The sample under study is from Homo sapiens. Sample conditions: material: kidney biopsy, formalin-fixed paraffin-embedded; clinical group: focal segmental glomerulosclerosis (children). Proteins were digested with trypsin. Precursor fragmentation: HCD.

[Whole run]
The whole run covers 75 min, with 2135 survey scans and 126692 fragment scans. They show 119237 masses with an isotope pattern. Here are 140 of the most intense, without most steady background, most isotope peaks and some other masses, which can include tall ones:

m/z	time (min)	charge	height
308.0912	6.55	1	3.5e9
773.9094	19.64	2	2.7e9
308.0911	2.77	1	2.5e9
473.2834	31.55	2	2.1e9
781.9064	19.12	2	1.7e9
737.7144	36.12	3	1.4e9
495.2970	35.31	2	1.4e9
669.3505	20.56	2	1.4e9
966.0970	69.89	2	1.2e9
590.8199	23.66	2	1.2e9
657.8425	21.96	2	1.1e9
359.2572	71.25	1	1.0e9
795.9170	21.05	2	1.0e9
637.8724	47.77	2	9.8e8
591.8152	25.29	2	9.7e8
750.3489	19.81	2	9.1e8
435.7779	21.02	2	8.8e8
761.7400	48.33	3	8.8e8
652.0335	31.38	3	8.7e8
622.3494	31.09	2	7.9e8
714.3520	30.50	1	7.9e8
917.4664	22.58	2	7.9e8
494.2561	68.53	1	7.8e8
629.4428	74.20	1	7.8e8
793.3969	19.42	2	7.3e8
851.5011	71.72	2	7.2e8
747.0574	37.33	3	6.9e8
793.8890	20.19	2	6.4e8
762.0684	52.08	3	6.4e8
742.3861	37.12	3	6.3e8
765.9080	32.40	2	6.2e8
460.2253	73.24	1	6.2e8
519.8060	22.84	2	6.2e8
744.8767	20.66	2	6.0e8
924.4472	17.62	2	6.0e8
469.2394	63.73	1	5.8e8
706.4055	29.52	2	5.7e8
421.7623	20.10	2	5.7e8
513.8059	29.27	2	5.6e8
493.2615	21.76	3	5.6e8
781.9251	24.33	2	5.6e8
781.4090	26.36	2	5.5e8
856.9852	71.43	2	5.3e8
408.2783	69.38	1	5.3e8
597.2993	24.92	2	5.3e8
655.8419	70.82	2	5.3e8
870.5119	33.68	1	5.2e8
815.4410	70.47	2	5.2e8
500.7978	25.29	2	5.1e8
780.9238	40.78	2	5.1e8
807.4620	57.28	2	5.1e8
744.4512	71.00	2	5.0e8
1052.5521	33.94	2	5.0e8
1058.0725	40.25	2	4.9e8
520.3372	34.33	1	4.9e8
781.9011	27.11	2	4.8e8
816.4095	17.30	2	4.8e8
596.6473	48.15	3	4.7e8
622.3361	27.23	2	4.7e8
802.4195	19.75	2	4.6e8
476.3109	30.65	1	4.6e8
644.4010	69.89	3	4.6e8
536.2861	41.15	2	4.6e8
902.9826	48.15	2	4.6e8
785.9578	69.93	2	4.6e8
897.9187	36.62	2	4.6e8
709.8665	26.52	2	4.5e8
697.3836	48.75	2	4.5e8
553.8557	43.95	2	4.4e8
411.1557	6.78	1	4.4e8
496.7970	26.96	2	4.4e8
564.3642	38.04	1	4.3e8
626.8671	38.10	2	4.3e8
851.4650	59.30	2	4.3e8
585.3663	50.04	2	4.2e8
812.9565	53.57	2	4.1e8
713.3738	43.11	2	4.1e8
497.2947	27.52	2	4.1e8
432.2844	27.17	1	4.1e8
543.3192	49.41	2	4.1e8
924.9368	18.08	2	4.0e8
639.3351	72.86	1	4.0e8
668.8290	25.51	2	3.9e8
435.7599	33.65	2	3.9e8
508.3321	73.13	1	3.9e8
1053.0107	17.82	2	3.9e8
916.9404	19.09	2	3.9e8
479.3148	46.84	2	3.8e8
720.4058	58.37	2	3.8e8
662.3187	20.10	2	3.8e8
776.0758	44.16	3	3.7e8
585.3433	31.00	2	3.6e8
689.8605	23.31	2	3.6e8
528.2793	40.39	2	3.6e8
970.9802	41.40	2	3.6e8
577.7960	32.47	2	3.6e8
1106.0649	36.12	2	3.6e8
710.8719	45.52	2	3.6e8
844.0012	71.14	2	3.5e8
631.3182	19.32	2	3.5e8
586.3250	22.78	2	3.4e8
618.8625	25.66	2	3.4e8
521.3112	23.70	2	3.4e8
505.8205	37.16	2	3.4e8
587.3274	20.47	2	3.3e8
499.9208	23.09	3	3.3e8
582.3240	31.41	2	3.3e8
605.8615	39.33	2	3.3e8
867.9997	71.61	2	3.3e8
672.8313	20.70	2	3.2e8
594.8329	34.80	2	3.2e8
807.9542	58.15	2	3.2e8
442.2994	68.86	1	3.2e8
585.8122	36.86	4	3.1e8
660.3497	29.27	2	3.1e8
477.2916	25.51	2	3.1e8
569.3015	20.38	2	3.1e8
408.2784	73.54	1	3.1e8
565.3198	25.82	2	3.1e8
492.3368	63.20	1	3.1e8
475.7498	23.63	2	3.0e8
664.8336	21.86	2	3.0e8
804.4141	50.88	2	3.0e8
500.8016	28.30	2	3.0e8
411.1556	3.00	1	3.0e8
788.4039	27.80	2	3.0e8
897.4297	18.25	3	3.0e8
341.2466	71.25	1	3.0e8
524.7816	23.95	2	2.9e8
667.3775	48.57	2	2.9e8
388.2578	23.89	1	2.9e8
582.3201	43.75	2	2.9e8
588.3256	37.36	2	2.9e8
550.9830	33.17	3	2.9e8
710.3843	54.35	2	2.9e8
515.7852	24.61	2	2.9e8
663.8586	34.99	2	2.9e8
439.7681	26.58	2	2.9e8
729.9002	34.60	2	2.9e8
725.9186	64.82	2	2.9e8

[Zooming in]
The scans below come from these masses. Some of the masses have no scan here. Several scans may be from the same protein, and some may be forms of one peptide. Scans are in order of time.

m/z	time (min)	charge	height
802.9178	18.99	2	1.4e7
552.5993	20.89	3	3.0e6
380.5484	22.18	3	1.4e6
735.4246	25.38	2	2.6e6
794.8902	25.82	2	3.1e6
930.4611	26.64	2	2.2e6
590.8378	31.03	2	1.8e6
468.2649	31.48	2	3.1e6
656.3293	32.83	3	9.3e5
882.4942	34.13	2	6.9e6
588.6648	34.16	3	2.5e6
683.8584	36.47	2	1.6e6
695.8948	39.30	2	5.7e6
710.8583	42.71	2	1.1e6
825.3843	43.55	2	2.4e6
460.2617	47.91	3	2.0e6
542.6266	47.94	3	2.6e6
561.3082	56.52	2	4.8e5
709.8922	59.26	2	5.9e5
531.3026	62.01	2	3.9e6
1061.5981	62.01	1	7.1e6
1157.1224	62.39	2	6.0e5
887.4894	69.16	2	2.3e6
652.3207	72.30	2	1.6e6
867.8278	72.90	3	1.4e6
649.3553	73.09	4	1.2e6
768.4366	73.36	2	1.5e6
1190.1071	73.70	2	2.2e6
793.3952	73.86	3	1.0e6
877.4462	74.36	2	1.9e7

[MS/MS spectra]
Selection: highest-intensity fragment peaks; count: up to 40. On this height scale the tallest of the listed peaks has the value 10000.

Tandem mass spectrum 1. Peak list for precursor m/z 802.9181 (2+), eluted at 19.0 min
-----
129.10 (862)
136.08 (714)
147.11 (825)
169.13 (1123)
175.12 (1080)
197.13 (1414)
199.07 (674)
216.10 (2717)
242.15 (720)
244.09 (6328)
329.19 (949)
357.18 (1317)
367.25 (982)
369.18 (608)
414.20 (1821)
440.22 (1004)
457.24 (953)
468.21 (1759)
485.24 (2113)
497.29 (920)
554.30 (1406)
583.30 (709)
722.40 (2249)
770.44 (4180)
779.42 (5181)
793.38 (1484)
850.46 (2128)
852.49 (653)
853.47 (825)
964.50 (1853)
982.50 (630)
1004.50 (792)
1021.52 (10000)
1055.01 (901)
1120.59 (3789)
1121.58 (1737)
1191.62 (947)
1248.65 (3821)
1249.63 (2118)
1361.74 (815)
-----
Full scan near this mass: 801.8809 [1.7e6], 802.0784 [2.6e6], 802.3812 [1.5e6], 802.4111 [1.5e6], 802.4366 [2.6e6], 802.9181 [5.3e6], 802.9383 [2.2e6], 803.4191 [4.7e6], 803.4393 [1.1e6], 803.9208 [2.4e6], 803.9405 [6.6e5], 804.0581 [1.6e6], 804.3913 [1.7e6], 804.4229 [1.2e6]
First choice: DQIQRM(ox)NPPKFSK
How sure: fairly confident
Protein: Myosin-14 (MYH14, Q7Z406)
Fragment assignments:
m/z 147.11: y1
m/z 964.50: y8
m/z 1120.59: y9
m/z 1248.65: y10
m/z 1361.74: y11
m/z 244.09: b2
m/z 357.18: b3
m/z 485.24: b4
m/z 129.10: y1-H2O
m/z 468.21: b4-NH3
m/z 216.10: a2
m/z 457.24: a4

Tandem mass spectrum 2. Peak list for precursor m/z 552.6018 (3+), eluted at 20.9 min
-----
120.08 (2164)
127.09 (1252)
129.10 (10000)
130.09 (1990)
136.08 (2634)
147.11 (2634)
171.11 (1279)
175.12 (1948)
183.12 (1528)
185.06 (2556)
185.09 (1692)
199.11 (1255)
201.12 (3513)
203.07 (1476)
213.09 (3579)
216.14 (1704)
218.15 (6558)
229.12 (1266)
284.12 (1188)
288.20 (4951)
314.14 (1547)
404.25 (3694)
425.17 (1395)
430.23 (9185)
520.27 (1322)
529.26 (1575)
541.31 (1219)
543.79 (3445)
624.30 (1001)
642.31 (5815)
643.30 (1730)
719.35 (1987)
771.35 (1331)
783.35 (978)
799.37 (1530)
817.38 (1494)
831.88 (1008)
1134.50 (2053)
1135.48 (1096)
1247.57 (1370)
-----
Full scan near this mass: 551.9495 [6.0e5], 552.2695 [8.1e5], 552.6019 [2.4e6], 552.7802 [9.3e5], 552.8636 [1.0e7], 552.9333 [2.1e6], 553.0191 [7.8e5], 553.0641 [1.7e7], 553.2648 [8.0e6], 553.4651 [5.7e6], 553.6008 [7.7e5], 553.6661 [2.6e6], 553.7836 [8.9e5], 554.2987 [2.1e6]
First choice: unidentified

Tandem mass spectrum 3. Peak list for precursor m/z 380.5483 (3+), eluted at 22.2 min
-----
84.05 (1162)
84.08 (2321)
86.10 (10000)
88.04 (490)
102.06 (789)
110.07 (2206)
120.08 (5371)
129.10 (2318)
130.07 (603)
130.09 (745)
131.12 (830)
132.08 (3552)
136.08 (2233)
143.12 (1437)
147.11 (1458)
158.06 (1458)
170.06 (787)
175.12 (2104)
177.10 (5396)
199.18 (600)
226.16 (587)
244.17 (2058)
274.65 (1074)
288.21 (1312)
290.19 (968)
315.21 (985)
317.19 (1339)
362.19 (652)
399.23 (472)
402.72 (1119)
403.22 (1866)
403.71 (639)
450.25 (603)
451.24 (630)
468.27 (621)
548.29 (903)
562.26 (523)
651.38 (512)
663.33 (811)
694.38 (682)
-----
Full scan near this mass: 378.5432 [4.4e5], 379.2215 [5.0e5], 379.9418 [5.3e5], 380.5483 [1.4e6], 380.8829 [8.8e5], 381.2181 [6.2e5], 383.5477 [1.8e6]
First choice: (cam)-FLQEHLAPK
How sure: fairly confident
Protein: Isovaleryl-CoA dehydrogenase, mitochondrial (IVD, P26440)
Fragment assignments:
m/z 147.11: y1
m/z 244.17: y2
m/z 315.21: y3
m/z 694.38: y6
m/z 468.27: y8++
m/z 129.10: y1-H2O
m/z 130.09: y1-NH3
m/z 402.72: y7-H2O++
m/z 403.22: y7-NH3++
m/z 177.10: a1
m/z 290.19: a2
m/z 84.05: imm. E-H2O
m/z 84.08: imm. K-NH3
m/z 86.10: imm. L/I
m/z 102.06: imm. E
m/z 110.07: imm. H
m/z 120.08: imm. F

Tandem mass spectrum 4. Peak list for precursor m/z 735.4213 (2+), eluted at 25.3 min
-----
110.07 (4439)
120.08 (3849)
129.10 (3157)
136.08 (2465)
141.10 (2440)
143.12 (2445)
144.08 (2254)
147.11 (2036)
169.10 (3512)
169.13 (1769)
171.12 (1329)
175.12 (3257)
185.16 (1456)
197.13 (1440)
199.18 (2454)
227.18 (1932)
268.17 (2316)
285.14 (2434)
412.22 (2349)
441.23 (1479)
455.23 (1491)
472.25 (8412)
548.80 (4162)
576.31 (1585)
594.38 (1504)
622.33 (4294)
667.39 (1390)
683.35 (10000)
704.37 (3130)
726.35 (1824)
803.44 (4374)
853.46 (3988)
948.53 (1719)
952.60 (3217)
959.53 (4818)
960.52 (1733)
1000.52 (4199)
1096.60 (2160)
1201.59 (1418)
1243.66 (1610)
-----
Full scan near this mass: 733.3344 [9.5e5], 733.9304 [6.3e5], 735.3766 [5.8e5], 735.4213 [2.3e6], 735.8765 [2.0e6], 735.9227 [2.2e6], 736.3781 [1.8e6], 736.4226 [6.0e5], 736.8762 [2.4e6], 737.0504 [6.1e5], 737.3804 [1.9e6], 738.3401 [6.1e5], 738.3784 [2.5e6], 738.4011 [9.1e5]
First choice: LIFHK(fo)VQSSLGGR
How sure: fairly confident
Protein: Long-chain-fatty-acid--CoA ligase 1 (ACSL1, P33121)
Fragment assignments:
m/z 175.12: y1
m/z 576.31: y6
m/z 704.37: y7
m/z 803.44: y8
m/z 959.53: y9
m/z 1096.60: y10
m/z 548.80: y10++
m/z 1243.66: y11
m/z 622.33: y11++
m/z 227.18: b2
m/z 472.25: y5-NH3
m/z 199.18: a2
m/z 285.14: internal FH
m/z 110.07: imm. H
m/z 120.08: imm. F

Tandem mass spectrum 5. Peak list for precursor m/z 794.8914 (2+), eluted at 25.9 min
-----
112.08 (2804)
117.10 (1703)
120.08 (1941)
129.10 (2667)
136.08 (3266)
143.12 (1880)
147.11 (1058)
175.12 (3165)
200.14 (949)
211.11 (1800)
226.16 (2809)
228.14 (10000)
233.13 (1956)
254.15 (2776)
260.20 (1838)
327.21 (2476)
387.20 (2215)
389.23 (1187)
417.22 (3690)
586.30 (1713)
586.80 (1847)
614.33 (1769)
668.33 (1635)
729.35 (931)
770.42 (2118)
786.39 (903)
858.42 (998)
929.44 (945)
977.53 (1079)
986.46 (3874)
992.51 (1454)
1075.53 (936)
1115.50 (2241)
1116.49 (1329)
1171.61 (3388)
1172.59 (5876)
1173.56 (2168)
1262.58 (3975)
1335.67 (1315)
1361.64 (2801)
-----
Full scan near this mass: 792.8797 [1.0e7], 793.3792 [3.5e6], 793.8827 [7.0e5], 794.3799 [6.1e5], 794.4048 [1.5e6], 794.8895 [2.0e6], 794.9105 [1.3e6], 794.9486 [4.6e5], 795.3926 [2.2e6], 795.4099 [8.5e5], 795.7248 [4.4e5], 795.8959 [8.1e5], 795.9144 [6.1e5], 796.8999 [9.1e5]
First choice: VQVFEGAEDNLPDR
How sure: confident
Protein: Glycerate kinase (GLYCTK, Q8IVS8)
Fragment assignments:
m/z 175.12: y1
m/z 387.20: y3
m/z 614.33: y5
m/z 729.35: y6
m/z 929.44: y8
m/z 986.46: y9
m/z 1115.50: y10
m/z 1262.58: y11
m/z 1361.64: y12
m/z 228.14: b2
m/z 327.21: b3
m/z 211.11: b2-NH3
m/z 200.14: a2
m/z 120.08: imm. F

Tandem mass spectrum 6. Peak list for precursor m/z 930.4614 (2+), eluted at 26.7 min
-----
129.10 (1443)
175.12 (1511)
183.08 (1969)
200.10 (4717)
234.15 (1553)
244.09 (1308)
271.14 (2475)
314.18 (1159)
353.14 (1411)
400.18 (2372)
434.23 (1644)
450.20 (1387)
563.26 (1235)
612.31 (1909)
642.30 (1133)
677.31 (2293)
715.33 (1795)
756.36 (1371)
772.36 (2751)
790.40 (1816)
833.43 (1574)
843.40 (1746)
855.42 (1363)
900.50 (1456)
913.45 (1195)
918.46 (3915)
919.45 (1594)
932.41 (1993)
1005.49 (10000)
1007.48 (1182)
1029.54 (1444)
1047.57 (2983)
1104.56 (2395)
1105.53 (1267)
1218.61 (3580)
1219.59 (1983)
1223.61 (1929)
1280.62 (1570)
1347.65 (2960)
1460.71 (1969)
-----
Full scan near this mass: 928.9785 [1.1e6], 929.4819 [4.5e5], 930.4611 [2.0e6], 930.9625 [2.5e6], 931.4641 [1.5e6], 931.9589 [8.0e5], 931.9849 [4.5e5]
First choice: AQAELENVSGALNEAESK
How sure: confident
Protein: Myosin-14 (MYH14, Q7Z406)
Fragment assignments:
m/z 234.15: y2
m/z 434.23: y4
m/z 563.26: y5
m/z 677.31: y6
m/z 790.40: y7
m/z 918.46: y9
m/z 1005.49: y10
m/z 1104.56: y11
m/z 1218.61: y12
m/z 1347.65: y13
m/z 200.10: b2
m/z 271.14: b3
m/z 400.18: b4
m/z 642.30: b6
m/z 756.36: b7
m/z 855.42: b8
m/z 129.10: y1-H2O
m/z 183.08: b2-NH3
m/z 1280.62: b13-NH3
m/z 314.18: internal AEL

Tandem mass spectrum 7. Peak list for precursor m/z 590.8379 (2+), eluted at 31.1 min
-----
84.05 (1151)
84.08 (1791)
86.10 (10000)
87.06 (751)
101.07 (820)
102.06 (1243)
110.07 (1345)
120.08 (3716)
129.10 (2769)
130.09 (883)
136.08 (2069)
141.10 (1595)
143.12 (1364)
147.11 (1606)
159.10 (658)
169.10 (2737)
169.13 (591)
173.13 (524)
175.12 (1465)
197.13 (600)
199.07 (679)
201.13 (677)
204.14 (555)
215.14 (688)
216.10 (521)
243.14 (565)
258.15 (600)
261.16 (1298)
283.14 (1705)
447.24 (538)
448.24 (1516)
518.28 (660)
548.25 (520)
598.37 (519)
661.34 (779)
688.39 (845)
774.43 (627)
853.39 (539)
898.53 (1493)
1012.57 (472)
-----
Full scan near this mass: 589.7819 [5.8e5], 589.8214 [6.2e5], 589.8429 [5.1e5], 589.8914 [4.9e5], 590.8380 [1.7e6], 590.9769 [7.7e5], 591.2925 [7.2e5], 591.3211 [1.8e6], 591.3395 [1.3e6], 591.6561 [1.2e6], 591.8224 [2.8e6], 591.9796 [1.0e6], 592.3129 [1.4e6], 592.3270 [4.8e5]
First choice: PANPLGIEIEK
How sure: confident
Protein: Exocyst complex component 2 (EXOC2, Q96KP1)
Fragment assignments:
m/z 147.11: y1
m/z 518.28: y4
m/z 688.39: y6
m/z 898.53: y8
m/z 1012.57: y9
m/z 169.10: b2
m/z 283.14: b3
m/z 129.10: y1-H2O
m/z 130.09: y1-NH3
m/z 258.15: y2-H2O
m/z 141.10: a2
m/z 84.05: imm. E-H2O
m/z 84.08: imm. K-NH3
m/z 86.10: imm. L/I
m/z 87.06: imm. N
m/z 102.06: imm. E

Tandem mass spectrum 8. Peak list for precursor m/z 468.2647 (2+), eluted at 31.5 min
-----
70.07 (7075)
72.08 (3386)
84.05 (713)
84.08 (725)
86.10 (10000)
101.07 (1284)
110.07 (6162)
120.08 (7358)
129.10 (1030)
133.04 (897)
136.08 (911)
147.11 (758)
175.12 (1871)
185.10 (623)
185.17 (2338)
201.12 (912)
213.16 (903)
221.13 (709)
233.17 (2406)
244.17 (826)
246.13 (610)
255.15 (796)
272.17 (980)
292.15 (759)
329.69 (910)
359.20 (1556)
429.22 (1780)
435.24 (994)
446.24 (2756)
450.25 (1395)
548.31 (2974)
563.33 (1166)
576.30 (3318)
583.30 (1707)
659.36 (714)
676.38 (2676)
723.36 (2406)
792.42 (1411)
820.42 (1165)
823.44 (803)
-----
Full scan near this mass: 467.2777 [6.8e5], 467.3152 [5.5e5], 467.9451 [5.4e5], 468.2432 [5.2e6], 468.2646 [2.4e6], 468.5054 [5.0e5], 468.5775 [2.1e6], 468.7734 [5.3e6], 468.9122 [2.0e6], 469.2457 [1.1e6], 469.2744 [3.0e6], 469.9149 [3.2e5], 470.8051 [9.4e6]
First choice: VLC(cam)LAGFR
How sure: confident
Protein: Esterase OVCA2 (OVCA2, Q8WZ82)
Fragment assignments:
m/z 175.12: y1
m/z 450.25: y4
m/z 563.33: y5
m/z 723.36: y6
m/z 213.16: b2
m/z 185.17: a2
m/z 72.08: imm. V
m/z 86.10: imm. L/I
m/z 120.08: imm. F
m/z 133.04: imm. C(cam)

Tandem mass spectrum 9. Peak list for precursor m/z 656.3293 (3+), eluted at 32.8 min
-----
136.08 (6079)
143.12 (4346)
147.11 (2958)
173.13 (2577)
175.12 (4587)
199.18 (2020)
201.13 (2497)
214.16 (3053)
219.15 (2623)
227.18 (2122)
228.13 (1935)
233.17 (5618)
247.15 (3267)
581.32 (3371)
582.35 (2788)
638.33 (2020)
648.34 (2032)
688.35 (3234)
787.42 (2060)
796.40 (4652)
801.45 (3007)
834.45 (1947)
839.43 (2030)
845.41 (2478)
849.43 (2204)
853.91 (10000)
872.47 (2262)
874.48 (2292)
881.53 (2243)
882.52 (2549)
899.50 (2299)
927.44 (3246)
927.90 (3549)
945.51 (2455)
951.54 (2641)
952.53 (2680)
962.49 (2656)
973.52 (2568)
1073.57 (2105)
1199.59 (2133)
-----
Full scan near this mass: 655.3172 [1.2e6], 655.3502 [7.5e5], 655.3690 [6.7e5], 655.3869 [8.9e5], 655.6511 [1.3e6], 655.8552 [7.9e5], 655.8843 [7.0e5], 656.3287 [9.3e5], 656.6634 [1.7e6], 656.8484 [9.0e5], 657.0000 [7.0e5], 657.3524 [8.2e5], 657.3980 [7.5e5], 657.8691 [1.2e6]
First choice: LFDSNNDGK(me)LELTEMAR
How sure: doubtful
Protein: Calbindin (CALB1, P05937), if the peptide is right
Fragment assignments:
m/z 175.12: y1
m/z 581.32: y10++
m/z 796.40: y14++
m/z 853.91: y15++
m/z 927.44: y16++
m/z 233.17: a2

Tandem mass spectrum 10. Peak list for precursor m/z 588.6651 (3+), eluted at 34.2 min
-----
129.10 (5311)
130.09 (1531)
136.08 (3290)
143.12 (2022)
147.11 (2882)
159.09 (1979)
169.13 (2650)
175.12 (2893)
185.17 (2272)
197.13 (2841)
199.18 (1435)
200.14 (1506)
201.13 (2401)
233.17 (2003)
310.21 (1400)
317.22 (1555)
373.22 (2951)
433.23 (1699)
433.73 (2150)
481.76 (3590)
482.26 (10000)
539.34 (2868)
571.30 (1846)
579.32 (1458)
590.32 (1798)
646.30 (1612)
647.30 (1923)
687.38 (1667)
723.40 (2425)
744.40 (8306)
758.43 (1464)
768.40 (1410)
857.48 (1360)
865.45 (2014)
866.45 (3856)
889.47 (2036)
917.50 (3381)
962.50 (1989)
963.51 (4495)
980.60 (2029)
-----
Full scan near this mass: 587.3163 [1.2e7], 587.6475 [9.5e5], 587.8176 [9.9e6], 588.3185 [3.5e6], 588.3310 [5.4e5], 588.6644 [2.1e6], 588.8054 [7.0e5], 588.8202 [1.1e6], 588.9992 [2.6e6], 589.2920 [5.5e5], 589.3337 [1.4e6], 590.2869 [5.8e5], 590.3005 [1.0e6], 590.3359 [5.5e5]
First choice: PVLIGNEPSLGVSQPTR
How sure: confident
Protein: Branched-chain-amino-acid aminotransferase, mitochondrial (BCAT2, O15382)
Fragment assignments:
m/z 175.12: y1
m/z 373.22: y3
m/z 687.38: y6
m/z 744.40: y7
m/z 857.48: y8
m/z 197.13: b2
m/z 310.21: b3
m/z 723.40: b7
m/z 889.47: b9-H2O
m/z 169.13: a2

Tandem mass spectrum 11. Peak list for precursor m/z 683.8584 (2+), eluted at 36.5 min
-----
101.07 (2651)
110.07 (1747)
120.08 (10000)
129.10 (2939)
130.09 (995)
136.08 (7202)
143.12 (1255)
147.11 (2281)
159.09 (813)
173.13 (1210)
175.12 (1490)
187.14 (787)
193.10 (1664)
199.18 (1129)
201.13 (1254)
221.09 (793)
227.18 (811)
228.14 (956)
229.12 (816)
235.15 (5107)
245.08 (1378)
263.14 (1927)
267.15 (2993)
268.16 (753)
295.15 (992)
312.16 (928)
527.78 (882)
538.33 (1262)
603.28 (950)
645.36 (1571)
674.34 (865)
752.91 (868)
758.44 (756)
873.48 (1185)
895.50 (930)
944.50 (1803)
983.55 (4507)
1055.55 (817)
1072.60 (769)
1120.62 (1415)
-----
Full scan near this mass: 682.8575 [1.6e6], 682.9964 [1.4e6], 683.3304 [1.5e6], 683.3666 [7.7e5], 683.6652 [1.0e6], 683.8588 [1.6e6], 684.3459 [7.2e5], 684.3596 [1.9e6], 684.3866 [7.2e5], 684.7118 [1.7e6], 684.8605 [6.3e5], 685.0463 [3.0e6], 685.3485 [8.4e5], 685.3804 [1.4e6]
First choice: FFQADIAENALK
How sure: confident
Protein: Arginine-hydroxylase NDUFAF5, mitochondrial (NDUFAF5, Q5TEU4)
Fragment assignments:
m/z 147.11: y1
m/z 645.36: y6
m/z 758.44: y7
m/z 873.48: y8
m/z 944.50: y9
m/z 295.15: b2
m/z 129.10: y1-H2O
m/z 130.09: y1-NH3
m/z 1055.55: y10-NH3
m/z 527.78: y10-H2O++
m/z 267.15: a2
m/z 101.07: imm. Q
m/z 120.08: imm. F

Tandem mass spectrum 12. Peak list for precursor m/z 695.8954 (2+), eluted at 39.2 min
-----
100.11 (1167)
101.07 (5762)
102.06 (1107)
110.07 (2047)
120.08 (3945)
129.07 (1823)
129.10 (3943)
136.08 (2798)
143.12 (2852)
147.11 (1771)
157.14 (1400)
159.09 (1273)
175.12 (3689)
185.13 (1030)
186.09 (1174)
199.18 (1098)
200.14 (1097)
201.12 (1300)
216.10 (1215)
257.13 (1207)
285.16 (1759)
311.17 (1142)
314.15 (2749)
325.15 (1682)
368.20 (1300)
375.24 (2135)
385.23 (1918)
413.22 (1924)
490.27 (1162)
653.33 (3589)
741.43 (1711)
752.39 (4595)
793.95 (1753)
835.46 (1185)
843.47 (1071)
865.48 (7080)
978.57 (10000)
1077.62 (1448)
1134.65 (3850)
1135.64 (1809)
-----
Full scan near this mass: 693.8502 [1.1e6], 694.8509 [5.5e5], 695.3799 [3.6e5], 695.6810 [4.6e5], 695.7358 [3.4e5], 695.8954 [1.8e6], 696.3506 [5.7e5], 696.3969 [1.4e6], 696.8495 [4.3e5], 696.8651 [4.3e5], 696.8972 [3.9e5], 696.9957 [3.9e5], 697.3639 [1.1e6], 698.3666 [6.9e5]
First choice: GAQGVILVYDVTR
How sure: confident
Protein: Ras-related protein Rab-18 (RAB18, Q9NP72)
Fragment assignments:
m/z 175.12: y1
m/z 375.24: y3
m/z 490.27: y4
m/z 653.33: y5
m/z 752.39: y6
m/z 865.48: y7
m/z 978.57: y8
m/z 1077.62: y9
m/z 1134.65: y10
m/z 129.07: b2
m/z 257.13: b3
m/z 314.15: b4
m/z 413.22: b5
m/z 101.07: a2
m/z 186.09: internal QG
m/z 201.12: internal VT
m/z 285.16: internal QGV
m/z 136.08: imm. Y

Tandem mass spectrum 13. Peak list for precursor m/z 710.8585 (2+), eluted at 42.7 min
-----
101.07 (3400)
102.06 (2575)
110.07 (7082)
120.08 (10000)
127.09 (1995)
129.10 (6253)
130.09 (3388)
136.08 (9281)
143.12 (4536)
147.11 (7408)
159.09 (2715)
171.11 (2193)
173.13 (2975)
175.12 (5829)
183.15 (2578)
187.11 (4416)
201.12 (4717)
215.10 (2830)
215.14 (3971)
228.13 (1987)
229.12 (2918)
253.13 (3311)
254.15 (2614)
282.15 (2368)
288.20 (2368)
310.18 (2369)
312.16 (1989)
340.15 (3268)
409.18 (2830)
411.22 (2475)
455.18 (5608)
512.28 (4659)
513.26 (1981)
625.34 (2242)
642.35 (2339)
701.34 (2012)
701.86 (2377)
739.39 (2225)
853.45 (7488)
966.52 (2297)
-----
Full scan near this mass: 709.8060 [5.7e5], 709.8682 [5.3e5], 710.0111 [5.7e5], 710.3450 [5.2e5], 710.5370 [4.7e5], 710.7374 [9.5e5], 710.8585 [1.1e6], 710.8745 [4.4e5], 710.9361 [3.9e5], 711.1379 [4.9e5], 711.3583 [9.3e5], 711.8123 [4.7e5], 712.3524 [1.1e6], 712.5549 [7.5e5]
First choice: (pyro)-QDLDINNITTYK
How sure: confident
Protein: Calbindin (CALB1, P05937)
Fragment assignments:
m/z 147.11: y1
m/z 310.18: y2
m/z 411.22: y3
m/z 512.28: y4
m/z 739.39: y6
m/z 853.45: y7
m/z 966.52: y8
m/z 340.15: b3
m/z 455.18: b4
m/z 129.10: y1-H2O
m/z 130.09: y1-NH3
m/z 312.16: a3
m/z 701.86: p-H2O++
m/z 101.07: imm. Q
m/z 136.08: imm. Y

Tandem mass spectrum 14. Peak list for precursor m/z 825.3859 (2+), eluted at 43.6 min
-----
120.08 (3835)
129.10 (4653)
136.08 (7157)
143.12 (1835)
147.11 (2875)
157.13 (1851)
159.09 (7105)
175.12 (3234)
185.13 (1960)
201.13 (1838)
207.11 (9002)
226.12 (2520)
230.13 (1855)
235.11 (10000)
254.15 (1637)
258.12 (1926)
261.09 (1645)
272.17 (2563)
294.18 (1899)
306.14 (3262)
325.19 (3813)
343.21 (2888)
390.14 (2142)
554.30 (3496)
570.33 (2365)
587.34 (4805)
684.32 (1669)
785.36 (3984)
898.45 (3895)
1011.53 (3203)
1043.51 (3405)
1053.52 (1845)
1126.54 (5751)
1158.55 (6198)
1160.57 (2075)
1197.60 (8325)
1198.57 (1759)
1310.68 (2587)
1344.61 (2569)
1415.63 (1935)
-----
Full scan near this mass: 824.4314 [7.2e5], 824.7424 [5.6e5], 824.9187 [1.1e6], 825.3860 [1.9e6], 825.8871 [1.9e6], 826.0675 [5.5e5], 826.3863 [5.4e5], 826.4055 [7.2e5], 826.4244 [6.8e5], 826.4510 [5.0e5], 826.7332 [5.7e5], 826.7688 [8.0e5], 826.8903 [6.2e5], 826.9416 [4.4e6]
First choice: AYAWDTNEEYLFK
How sure: confident
Protein: Collectrin (CLTRN, Q9HBJ8)
Fragment assignments:
m/z 147.11: y1
m/z 294.18: y2
m/z 570.33: y4
m/z 1043.51: y8
m/z 1158.55: y9
m/z 1344.61: y10
m/z 1415.63: y11
m/z 235.11: b2
m/z 306.14: b3
m/z 129.10: y1-H2O
m/z 207.11: a2
m/z 230.13: internal AW-CO
m/z 258.12: internal AW
m/z 120.08: imm. F
m/z 136.08: imm. Y
m/z 159.09: imm. W

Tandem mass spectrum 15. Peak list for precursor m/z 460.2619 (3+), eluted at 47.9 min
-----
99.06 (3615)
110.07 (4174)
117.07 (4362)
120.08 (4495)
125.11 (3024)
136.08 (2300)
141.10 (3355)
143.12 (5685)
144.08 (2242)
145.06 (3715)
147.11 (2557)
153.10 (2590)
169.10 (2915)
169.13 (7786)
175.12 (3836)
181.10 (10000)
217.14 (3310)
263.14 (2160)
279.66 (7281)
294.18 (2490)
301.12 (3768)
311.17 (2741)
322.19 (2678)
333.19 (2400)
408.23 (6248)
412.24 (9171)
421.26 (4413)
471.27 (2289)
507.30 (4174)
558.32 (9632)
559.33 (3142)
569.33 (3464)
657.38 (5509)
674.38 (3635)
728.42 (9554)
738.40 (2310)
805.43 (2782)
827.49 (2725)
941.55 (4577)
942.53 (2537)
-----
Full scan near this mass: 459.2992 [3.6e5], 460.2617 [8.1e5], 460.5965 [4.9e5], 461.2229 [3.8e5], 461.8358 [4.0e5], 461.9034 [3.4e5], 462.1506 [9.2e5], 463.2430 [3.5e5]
First choice: none found

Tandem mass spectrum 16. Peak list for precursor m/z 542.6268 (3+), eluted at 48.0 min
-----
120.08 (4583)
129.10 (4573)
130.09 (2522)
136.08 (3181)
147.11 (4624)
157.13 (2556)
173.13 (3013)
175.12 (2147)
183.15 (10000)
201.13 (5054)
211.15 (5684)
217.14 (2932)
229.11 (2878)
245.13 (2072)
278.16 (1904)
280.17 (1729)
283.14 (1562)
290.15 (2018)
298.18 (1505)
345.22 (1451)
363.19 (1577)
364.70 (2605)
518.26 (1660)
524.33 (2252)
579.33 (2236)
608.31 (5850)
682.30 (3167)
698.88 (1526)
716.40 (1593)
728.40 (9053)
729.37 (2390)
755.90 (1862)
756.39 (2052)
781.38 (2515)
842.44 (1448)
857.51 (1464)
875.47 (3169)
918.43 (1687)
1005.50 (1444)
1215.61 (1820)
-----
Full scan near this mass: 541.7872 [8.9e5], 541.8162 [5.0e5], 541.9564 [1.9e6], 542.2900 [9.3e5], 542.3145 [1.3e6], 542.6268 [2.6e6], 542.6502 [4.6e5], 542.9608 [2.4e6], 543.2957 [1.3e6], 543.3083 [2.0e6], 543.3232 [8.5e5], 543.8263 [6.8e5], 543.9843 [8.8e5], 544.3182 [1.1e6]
First choice: PLSLPSLHVFGDTDK
How sure: confident
Protein: Esterase OVCA2 (OVCA2, Q8WZ82)
Fragment assignments:
m/z 147.11: y1
m/z 363.19: y3
m/z 682.30: y6
m/z 781.38: y7
m/z 918.43: y8
m/z 1215.61: y11
m/z 608.31: y11++
m/z 211.15: b2
m/z 298.18: b3
m/z 129.10: y1-H2O
m/z 130.09: y1-NH3
m/z 755.90: y14-H2O++
m/z 280.17: b3-H2O
m/z 183.15: a2
m/z 173.13: internal LS-CO
m/z 201.13: internal LS
m/z 120.08: imm. F

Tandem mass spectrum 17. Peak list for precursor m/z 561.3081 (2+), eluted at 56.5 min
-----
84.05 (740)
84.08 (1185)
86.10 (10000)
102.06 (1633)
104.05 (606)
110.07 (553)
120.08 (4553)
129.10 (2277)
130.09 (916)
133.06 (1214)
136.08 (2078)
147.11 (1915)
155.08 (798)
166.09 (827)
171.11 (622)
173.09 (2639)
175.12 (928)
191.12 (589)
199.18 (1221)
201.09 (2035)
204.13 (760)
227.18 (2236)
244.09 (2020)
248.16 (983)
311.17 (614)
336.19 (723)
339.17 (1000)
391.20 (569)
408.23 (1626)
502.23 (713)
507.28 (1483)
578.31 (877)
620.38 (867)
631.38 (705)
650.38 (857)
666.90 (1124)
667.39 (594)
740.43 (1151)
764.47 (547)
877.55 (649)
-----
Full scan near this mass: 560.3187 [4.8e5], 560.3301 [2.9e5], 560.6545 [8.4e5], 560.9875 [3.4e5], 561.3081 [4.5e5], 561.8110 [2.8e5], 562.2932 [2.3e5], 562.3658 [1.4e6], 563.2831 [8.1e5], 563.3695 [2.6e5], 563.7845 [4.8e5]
First choice: (pyro)-QNLYLVGFGK
How sure: confident
Protein: Glycerate kinase (GLYCTK, Q8IVS8)
Fragment assignments:
m/z 147.11: y1
m/z 204.13: y2
m/z 408.23: y4
m/z 620.38: y6
m/z 339.17: b3
m/z 502.23: b4
m/z 129.10: y1-H2O
m/z 130.09: y1-NH3
m/z 391.20: y4-NH3
m/z 84.05: a1
m/z 311.17: a3
m/z 84.08: imm. K-NH3
m/z 86.10: imm. L/I
m/z 120.08: imm. F
m/z 136.08: imm. Y

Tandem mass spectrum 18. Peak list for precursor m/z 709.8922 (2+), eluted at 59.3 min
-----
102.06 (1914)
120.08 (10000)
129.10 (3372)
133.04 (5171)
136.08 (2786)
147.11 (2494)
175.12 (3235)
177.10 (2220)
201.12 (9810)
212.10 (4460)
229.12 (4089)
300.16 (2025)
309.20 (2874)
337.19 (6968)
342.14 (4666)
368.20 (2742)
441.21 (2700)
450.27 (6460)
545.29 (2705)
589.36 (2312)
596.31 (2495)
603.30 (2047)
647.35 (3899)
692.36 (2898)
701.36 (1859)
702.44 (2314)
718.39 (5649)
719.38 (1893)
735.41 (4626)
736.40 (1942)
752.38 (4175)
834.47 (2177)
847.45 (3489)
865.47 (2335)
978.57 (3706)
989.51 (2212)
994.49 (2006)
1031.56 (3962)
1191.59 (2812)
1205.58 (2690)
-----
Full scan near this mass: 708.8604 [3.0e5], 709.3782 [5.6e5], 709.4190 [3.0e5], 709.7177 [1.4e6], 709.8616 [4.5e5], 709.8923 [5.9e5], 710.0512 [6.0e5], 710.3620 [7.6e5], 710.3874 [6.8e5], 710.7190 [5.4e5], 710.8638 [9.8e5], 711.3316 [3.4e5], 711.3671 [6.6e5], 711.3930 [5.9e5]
First choice: (fo)-GAQGVILVYDVTR
How sure: doubtful
Protein: Ras-related protein Rab-18 (RAB18, Q9NP72), if the peptide is right
Fragment assignments:
m/z 175.12: y1
m/z 865.47: y7
m/z 978.57: y8
m/z 342.14: b4
m/z 441.21: b5
m/z 368.20: y6-NH3++
m/z 701.36: p-NH3++
m/z 136.08: imm. Y

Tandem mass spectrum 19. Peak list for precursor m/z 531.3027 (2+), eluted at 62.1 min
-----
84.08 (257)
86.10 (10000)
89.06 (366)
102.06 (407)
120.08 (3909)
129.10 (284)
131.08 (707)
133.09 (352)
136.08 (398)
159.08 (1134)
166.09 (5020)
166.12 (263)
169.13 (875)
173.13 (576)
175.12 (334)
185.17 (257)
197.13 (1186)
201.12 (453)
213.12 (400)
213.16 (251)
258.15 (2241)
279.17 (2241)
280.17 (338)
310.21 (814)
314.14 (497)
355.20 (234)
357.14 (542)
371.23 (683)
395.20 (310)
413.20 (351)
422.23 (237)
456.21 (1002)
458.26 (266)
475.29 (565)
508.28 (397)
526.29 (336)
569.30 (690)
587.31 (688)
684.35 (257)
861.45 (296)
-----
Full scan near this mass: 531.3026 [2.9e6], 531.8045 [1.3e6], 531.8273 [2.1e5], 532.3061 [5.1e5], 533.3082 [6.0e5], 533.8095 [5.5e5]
First choice: SAVLSEPVLF
How sure: confident
Protein: Oxaloacetate tautomerase FAHD1, mitochondrial (FAHD1, Q6P587)
Fragment assignments:
m/z 166.09: y1
m/z 279.17: y2
m/z 475.29: y4
m/z 159.08: b2
m/z 258.15: b3
m/z 371.23: b4
m/z 458.26: b5
m/z 587.31: b6
m/z 569.30: b6-H2O
m/z 131.08: a2
m/z 169.13: internal PV-CO
m/z 173.13: internal LS-CO
m/z 185.17: internal VL-CO
m/z 197.13: internal PV
m/z 201.12: internal LS
m/z 213.16: internal VL
m/z 310.21: internal PVL
m/z 314.14: internal SEP
m/z 413.20: internal SEPV
m/z 86.10: imm. L/I
m/z 102.06: imm. E
m/z 120.08: imm. F

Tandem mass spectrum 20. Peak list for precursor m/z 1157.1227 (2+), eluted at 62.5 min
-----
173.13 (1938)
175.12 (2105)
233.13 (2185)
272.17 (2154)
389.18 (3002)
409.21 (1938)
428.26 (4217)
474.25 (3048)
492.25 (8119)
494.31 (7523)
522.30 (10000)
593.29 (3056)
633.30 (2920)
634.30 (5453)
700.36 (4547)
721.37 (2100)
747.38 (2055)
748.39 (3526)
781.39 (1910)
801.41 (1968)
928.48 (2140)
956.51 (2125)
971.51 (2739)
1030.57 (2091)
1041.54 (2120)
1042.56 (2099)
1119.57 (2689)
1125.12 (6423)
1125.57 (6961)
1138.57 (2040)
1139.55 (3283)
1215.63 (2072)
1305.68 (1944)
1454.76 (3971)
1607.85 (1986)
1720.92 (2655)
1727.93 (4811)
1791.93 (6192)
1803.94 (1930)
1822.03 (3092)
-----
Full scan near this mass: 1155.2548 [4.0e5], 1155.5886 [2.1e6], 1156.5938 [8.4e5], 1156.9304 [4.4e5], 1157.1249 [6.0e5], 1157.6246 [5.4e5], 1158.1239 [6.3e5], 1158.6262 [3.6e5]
First choice: GITLHPELFSIDNGLLTPTM(ox)K
How sure: fairly confident
Protein: Long-chain-fatty-acid--CoA ligase 1 (ACSL1, P33121)
Fragment assignments:
m/z 492.25: y4
m/z 593.29: y5
m/z 1305.68: y12
m/z 1791.93: y16
m/z 522.30: b5
m/z 748.39: b7
m/z 1607.85: b15
m/z 1720.92: b16
m/z 1727.93: y16-CH4SO
m/z 1803.94: b17-H2O
m/z 494.31: a5
m/z 1125.12: p-CH4SO++

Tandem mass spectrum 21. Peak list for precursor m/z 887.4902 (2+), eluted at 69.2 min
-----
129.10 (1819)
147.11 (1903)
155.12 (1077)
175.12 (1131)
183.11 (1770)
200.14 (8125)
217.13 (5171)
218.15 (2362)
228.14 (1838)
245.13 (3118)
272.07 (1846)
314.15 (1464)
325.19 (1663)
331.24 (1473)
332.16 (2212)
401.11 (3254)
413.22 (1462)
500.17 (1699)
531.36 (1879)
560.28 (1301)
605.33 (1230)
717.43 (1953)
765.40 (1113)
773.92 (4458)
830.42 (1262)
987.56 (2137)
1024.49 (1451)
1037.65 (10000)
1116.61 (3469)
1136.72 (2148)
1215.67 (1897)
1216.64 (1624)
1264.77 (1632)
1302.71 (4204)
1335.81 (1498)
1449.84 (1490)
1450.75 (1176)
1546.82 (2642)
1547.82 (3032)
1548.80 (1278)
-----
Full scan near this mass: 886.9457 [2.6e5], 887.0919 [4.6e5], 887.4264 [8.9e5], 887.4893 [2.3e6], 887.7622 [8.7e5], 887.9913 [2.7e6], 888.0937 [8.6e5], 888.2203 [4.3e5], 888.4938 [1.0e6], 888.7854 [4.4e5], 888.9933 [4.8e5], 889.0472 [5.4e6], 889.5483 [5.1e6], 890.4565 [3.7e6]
First choice: NLPFSVENK(fo)WSLLAK
How sure: fairly confident
Protein: Cytochrome c oxidase subunit 7C, mitochondrial (COX7C, P15954)
Fragment assignments:
m/z 147.11: y1
m/z 218.15: y2
m/z 331.24: y3
m/z 531.36: y5
m/z 717.43: y6
m/z 987.56: y8
m/z 1116.61: y9
m/z 1215.67: y10
m/z 1302.71: y11
m/z 1546.82: y13
m/z 773.92: y13++
m/z 228.14: b2
m/z 325.19: b3
m/z 129.10: y1-H2O
m/z 765.40: y13-NH3++
m/z 200.14: a2
m/z 217.13: internal PF-CO
m/z 245.13: internal PF
m/z 332.16: internal PFS
m/z 1547.82: y13 13C

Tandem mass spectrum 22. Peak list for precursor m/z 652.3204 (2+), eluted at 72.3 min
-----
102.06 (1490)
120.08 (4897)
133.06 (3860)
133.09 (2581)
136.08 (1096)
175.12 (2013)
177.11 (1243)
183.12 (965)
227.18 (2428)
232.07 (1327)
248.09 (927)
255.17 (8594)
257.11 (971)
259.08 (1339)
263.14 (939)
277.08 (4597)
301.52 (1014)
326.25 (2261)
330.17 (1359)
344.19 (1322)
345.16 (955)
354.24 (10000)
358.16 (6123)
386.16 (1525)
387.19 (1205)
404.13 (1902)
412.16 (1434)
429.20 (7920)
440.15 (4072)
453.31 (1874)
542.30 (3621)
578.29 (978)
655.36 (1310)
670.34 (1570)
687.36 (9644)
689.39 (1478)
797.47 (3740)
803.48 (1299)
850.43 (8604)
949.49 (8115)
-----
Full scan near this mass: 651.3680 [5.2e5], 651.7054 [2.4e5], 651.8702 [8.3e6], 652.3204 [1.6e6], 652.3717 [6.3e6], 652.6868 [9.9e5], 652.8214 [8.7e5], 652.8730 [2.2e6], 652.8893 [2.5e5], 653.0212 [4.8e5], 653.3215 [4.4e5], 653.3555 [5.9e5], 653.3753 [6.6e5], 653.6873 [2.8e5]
First choice: (fo)-TDLALILC(cam)AGDN
How sure: tentative
Protein: Calbindin (CALB1, P05937), if the peptide is right
Fragment assignments:
m/z 133.06: y1
m/z 248.09: y2
m/z 358.16: b3
m/z 429.20: b4
m/z 655.36: b6
m/z 102.06: a1
m/z 330.17: a3

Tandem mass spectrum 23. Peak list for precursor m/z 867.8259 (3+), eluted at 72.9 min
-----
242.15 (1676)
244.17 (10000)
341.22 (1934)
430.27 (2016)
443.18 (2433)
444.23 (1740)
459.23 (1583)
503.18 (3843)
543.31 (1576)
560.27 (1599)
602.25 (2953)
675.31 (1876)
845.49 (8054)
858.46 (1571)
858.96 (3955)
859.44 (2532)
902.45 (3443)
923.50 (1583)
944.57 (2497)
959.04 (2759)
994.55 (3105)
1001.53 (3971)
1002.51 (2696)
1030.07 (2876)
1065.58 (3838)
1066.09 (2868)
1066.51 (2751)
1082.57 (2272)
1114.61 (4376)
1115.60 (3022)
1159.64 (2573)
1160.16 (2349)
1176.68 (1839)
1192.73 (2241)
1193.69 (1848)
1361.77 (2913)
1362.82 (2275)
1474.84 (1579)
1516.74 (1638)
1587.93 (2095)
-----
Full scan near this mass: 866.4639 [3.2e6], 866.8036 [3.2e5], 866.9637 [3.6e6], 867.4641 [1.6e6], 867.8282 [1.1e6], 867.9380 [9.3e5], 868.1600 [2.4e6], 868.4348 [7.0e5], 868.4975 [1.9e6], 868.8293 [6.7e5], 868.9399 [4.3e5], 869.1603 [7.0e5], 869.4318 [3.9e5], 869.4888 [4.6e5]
First choice: AVLGMAAAAEELLGQHLVQGVISVPK
How sure: fairly confident
Protein: Glycerate kinase (GLYCTK, Q8IVS8)
Fragment assignments:
m/z 244.17: y2
m/z 430.27: y4
m/z 1361.77: y13
m/z 1587.93: y15
m/z 959.04: y18++
m/z 994.55: y19++
m/z 1159.64: y23++
m/z 341.22: b4
m/z 1030.07: b21++

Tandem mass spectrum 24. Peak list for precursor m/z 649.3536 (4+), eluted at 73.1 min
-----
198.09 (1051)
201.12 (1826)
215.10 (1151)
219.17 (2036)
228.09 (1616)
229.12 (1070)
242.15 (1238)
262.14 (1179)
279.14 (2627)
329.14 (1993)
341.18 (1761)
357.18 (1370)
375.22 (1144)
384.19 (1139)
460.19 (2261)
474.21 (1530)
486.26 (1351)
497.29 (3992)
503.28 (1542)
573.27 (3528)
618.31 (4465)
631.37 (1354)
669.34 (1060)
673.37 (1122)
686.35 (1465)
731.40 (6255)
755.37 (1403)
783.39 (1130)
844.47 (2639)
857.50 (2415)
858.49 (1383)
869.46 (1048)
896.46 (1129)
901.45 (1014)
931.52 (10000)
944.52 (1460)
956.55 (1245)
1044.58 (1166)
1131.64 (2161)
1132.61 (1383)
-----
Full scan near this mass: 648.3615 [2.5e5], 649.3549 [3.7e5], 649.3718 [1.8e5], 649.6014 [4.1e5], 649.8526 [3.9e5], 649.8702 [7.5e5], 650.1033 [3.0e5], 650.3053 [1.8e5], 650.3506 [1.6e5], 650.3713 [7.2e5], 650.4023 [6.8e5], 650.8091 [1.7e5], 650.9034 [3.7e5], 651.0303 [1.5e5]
First choice: FNVNRVDNM(ox)IIQSISLLDQLDK picked at isotope +3
How sure: fairly confident
Protein: Nucleolar protein 56 (NOP56, O00567)
Fragment assignments:
m/z 262.14: y2
m/z 375.22: y3
m/z 503.28: y4
m/z 618.31: y5
m/z 731.40: y6
m/z 844.47: y7
m/z 931.52: y8
m/z 1044.58: y9
m/z 1131.64: y10
m/z 486.26: y4-NH3

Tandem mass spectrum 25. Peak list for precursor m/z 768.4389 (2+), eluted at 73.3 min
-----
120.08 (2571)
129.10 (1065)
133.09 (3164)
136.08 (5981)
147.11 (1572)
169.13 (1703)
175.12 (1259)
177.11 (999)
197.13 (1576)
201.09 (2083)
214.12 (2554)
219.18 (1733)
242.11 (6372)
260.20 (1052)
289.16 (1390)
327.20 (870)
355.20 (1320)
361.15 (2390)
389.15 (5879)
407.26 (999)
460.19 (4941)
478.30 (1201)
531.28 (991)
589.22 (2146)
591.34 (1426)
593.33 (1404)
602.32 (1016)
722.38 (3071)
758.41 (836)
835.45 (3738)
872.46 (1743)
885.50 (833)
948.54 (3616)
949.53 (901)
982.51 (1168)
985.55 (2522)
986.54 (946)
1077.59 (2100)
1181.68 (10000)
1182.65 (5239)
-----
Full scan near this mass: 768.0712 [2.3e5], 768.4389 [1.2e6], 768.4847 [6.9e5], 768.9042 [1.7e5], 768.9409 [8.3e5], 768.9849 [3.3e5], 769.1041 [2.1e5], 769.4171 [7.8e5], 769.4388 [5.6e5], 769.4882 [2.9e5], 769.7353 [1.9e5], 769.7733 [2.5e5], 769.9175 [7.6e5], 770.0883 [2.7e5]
First choice: (fo)-NVLPVLNNLLENR
How sure: leaning
Protein: von Willebrand factor A domain-containing protein 8 (VWA8, A3KMH1), if the peptide is right
Fragment assignments:
m/z 175.12: y1
m/z 289.16: y2
m/z 531.28: y4
m/z 758.41: y6
m/z 872.46: y7
m/z 985.55: y8
m/z 1181.68: y10
m/z 591.34: y10++
m/z 242.11: b2
m/z 355.20: b3
m/z 214.12: a2
m/z 327.20: a3

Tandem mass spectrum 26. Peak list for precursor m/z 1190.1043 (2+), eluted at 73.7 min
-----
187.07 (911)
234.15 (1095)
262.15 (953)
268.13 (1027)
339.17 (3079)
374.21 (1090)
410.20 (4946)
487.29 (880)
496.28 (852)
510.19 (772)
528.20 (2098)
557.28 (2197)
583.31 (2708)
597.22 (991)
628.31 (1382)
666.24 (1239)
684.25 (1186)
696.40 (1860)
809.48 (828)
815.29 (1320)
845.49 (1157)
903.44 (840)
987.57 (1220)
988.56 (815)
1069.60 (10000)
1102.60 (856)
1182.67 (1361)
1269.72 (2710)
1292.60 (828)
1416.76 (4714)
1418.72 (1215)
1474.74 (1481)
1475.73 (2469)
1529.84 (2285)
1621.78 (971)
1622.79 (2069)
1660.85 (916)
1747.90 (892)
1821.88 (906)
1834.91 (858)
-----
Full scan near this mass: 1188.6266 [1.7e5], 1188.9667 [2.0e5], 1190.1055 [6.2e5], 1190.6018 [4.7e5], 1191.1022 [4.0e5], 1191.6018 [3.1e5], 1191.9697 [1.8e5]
First choice: QEGETSSMIFSIPYIISYVSK
How sure: confident
Protein: Oxaloacetate tautomerase FAHD1, mitochondrial (FAHD1, Q6P587)
Fragment assignments:
m/z 234.15: y2
m/z 496.28: y4
m/z 583.31: y5
m/z 696.40: y6
m/z 809.48: y7
m/z 1069.60: y9
m/z 1182.67: y10
m/z 1269.72: y11
m/z 528.20: b5-NH3
m/z 1292.60: b12-H2O
m/z 187.07: internal EG
m/z 374.21: internal IPY
m/z 487.29: internal IPYI

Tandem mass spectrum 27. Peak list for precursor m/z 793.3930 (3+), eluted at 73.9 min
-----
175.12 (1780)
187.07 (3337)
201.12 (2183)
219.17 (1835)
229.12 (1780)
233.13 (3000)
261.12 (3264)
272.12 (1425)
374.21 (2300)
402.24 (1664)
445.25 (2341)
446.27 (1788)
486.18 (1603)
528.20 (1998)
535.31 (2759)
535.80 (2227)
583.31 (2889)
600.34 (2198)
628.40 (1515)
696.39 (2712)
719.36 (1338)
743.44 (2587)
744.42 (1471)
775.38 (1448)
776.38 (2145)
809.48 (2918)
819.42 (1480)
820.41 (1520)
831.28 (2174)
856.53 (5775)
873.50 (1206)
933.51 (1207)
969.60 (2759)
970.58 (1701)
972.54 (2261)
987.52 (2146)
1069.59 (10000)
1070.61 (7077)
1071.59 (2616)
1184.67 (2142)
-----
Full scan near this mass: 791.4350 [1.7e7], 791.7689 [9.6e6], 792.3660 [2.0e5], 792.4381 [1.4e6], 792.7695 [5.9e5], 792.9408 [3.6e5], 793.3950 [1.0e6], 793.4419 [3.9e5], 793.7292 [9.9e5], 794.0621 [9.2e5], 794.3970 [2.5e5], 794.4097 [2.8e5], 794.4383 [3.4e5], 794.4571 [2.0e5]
Relative to scan 26, the neutral mass is about 1.04 Da lighter. Shared peaks include scan 26's y5, y6, y7 and y9.
First choice: (pyro)-QEGETSSM(ox)IFSIPYIISYVSK
How sure: fairly confident
Protein: Oxaloacetate tautomerase FAHD1, mitochondrial (FAHD1, Q6P587)
Fragment assignments:
m/z 583.31: y5
m/z 696.39: y6
m/z 809.48: y7
m/z 972.54: y8
m/z 1069.59: y9
m/z 535.31: y9++
m/z 528.20: b5
m/z 831.28: b8-H2O

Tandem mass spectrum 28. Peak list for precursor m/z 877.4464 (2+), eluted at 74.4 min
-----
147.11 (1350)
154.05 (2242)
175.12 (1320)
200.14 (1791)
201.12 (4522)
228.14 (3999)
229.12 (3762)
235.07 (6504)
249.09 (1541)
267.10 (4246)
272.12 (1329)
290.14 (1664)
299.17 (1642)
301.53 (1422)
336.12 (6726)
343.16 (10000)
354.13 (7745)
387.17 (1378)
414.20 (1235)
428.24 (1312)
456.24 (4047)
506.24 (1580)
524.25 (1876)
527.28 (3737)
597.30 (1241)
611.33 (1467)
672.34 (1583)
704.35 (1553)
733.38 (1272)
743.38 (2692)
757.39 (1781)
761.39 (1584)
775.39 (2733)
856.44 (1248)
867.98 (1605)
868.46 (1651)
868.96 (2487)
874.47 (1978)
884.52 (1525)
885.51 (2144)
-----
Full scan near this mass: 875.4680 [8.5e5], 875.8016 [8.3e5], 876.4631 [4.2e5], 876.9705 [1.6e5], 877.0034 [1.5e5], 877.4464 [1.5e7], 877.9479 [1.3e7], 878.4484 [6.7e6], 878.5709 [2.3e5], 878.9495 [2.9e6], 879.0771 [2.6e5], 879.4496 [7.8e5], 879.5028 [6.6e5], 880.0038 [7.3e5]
First choice: DINLASFIEQVAVSM(ox)T
How sure: confident
Protein: Pterin-4-alpha-carbinolamine dehydratase (PCBD1, P61457)
Fragment assignments:
m/z 267.10: y2
m/z 354.13: y3
m/z 524.25: y5
m/z 229.12: b2
m/z 343.16: b3
m/z 456.24: b4
m/z 527.28: b5
m/z 761.39: b7
m/z 874.47: b8
m/z 249.09: y2-H2O
m/z 290.14: y3-CH4SO
m/z 336.12: y3-H2O
m/z 506.24: y5-H2O
m/z 597.30: b6-NH3
m/z 743.38: b7-H2O
m/z 201.12: a2
m/z 200.14: internal IN-CO
m/z 228.14: internal IN
m/z 235.07: internal SM(ox)
m/z 299.17: internal NLA

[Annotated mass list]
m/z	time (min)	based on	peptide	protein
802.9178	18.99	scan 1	DQIQRM(ox)NPPKFSK	MYH14
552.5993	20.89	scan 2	no label	-
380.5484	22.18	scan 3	(cam)-FLQEHLAPK	IVD
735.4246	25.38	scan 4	LIFHK(fo)VQSSLGGR	ACSL1
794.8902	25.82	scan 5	VQVFEGAEDNLPDR	GLYCTK
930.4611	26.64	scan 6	AQAELENVSGALNEAESK	MYH14
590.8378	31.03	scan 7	PANPLGIEIEK	EXOC2
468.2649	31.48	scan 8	VLC(cam)LAGFR	OVCA2
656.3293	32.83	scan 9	LFDSNNDGK(me)LELTEMAR (only a guess)	CALB1, if the peptide is right
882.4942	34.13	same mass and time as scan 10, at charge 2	PVLIGNEPSLGVSQPTR	BCAT2
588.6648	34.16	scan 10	PVLIGNEPSLGVSQPTR	BCAT2
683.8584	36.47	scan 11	FFQADIAENALK	NDUFAF5
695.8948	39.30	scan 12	GAQGVILVYDVTR	RAB18
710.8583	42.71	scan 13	(pyro)-QDLDINNITTYK	CALB1
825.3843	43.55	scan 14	AYAWDTNEEYLFK	CLTRN
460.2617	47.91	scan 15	no label	-
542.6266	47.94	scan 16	PLSLPSLHVFGDTDK	OVCA2
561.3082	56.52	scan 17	(pyro)-QNLYLVGFGK	GLYCTK
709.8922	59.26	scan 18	(fo)-GAQGVILVYDVTR (only a guess)	RAB18, if the peptide is right
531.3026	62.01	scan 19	SAVLSEPVLF	FAHD1
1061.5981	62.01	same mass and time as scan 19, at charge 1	SAVLSEPVLF	FAHD1
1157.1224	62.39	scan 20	GITLHPELFSIDNGLLTPTM(ox)K	ACSL1
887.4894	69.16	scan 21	NLPFSVENK(fo)WSLLAK	COX7C
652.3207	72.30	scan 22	(fo)-TDLALILC(cam)AGDN (only a guess)	CALB1, if the peptide is right
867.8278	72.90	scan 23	AVLGMAAAAEELLGQHLVQGVISVPK	GLYCTK
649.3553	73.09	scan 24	FNVNRVDNM(ox)IIQSISLLDQLDK picked at isotope +3	NOP56
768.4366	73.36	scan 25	(fo)-NVLPVLNNLLENR (uncertain)	VWA8, if the peptide is right
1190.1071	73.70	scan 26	QEGETSSMIFSIPYIISYVSK	FAHD1
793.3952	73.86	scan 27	(pyro)-QEGETSSM(ox)IFSIPYIISYVSK	FAHD1
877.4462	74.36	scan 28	DINLASFIEQVAVSM(ox)T	PCBD1

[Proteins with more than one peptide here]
- Scans 1 and 6: 2 peptides of Myosin-14 (MYH14, Q7Z406). These scans cover residues 94-106 and 1302-1319 of its 1995 residues.
- Scans 4 and 20: 2 peptides of Long-chain-fatty-acid--CoA ligase 1 (ACSL1, P33121). These scans cover residues 415-427 and 655-675 of its 698 residues.
- Scans 5, 17 and 23: 3 peptides of Glycerate kinase (GLYCTK, Q8IVS8). These scans cover residues 79-114 and 136-149 of its 523 residues.
- Scans 8 and 16: 2 peptides of Esterase OVCA2 (OVCA2, Q8WZ82). These scans cover residues 9-16 and 166-180 of its 227 residues.
- Scans 19, 26 and 27: 2 peptides of Oxaloacetate tautomerase FAHD1, mitochondrial (FAHD1, Q6P587). These scans cover residues 33-42 and 155-175 of its 221 residues.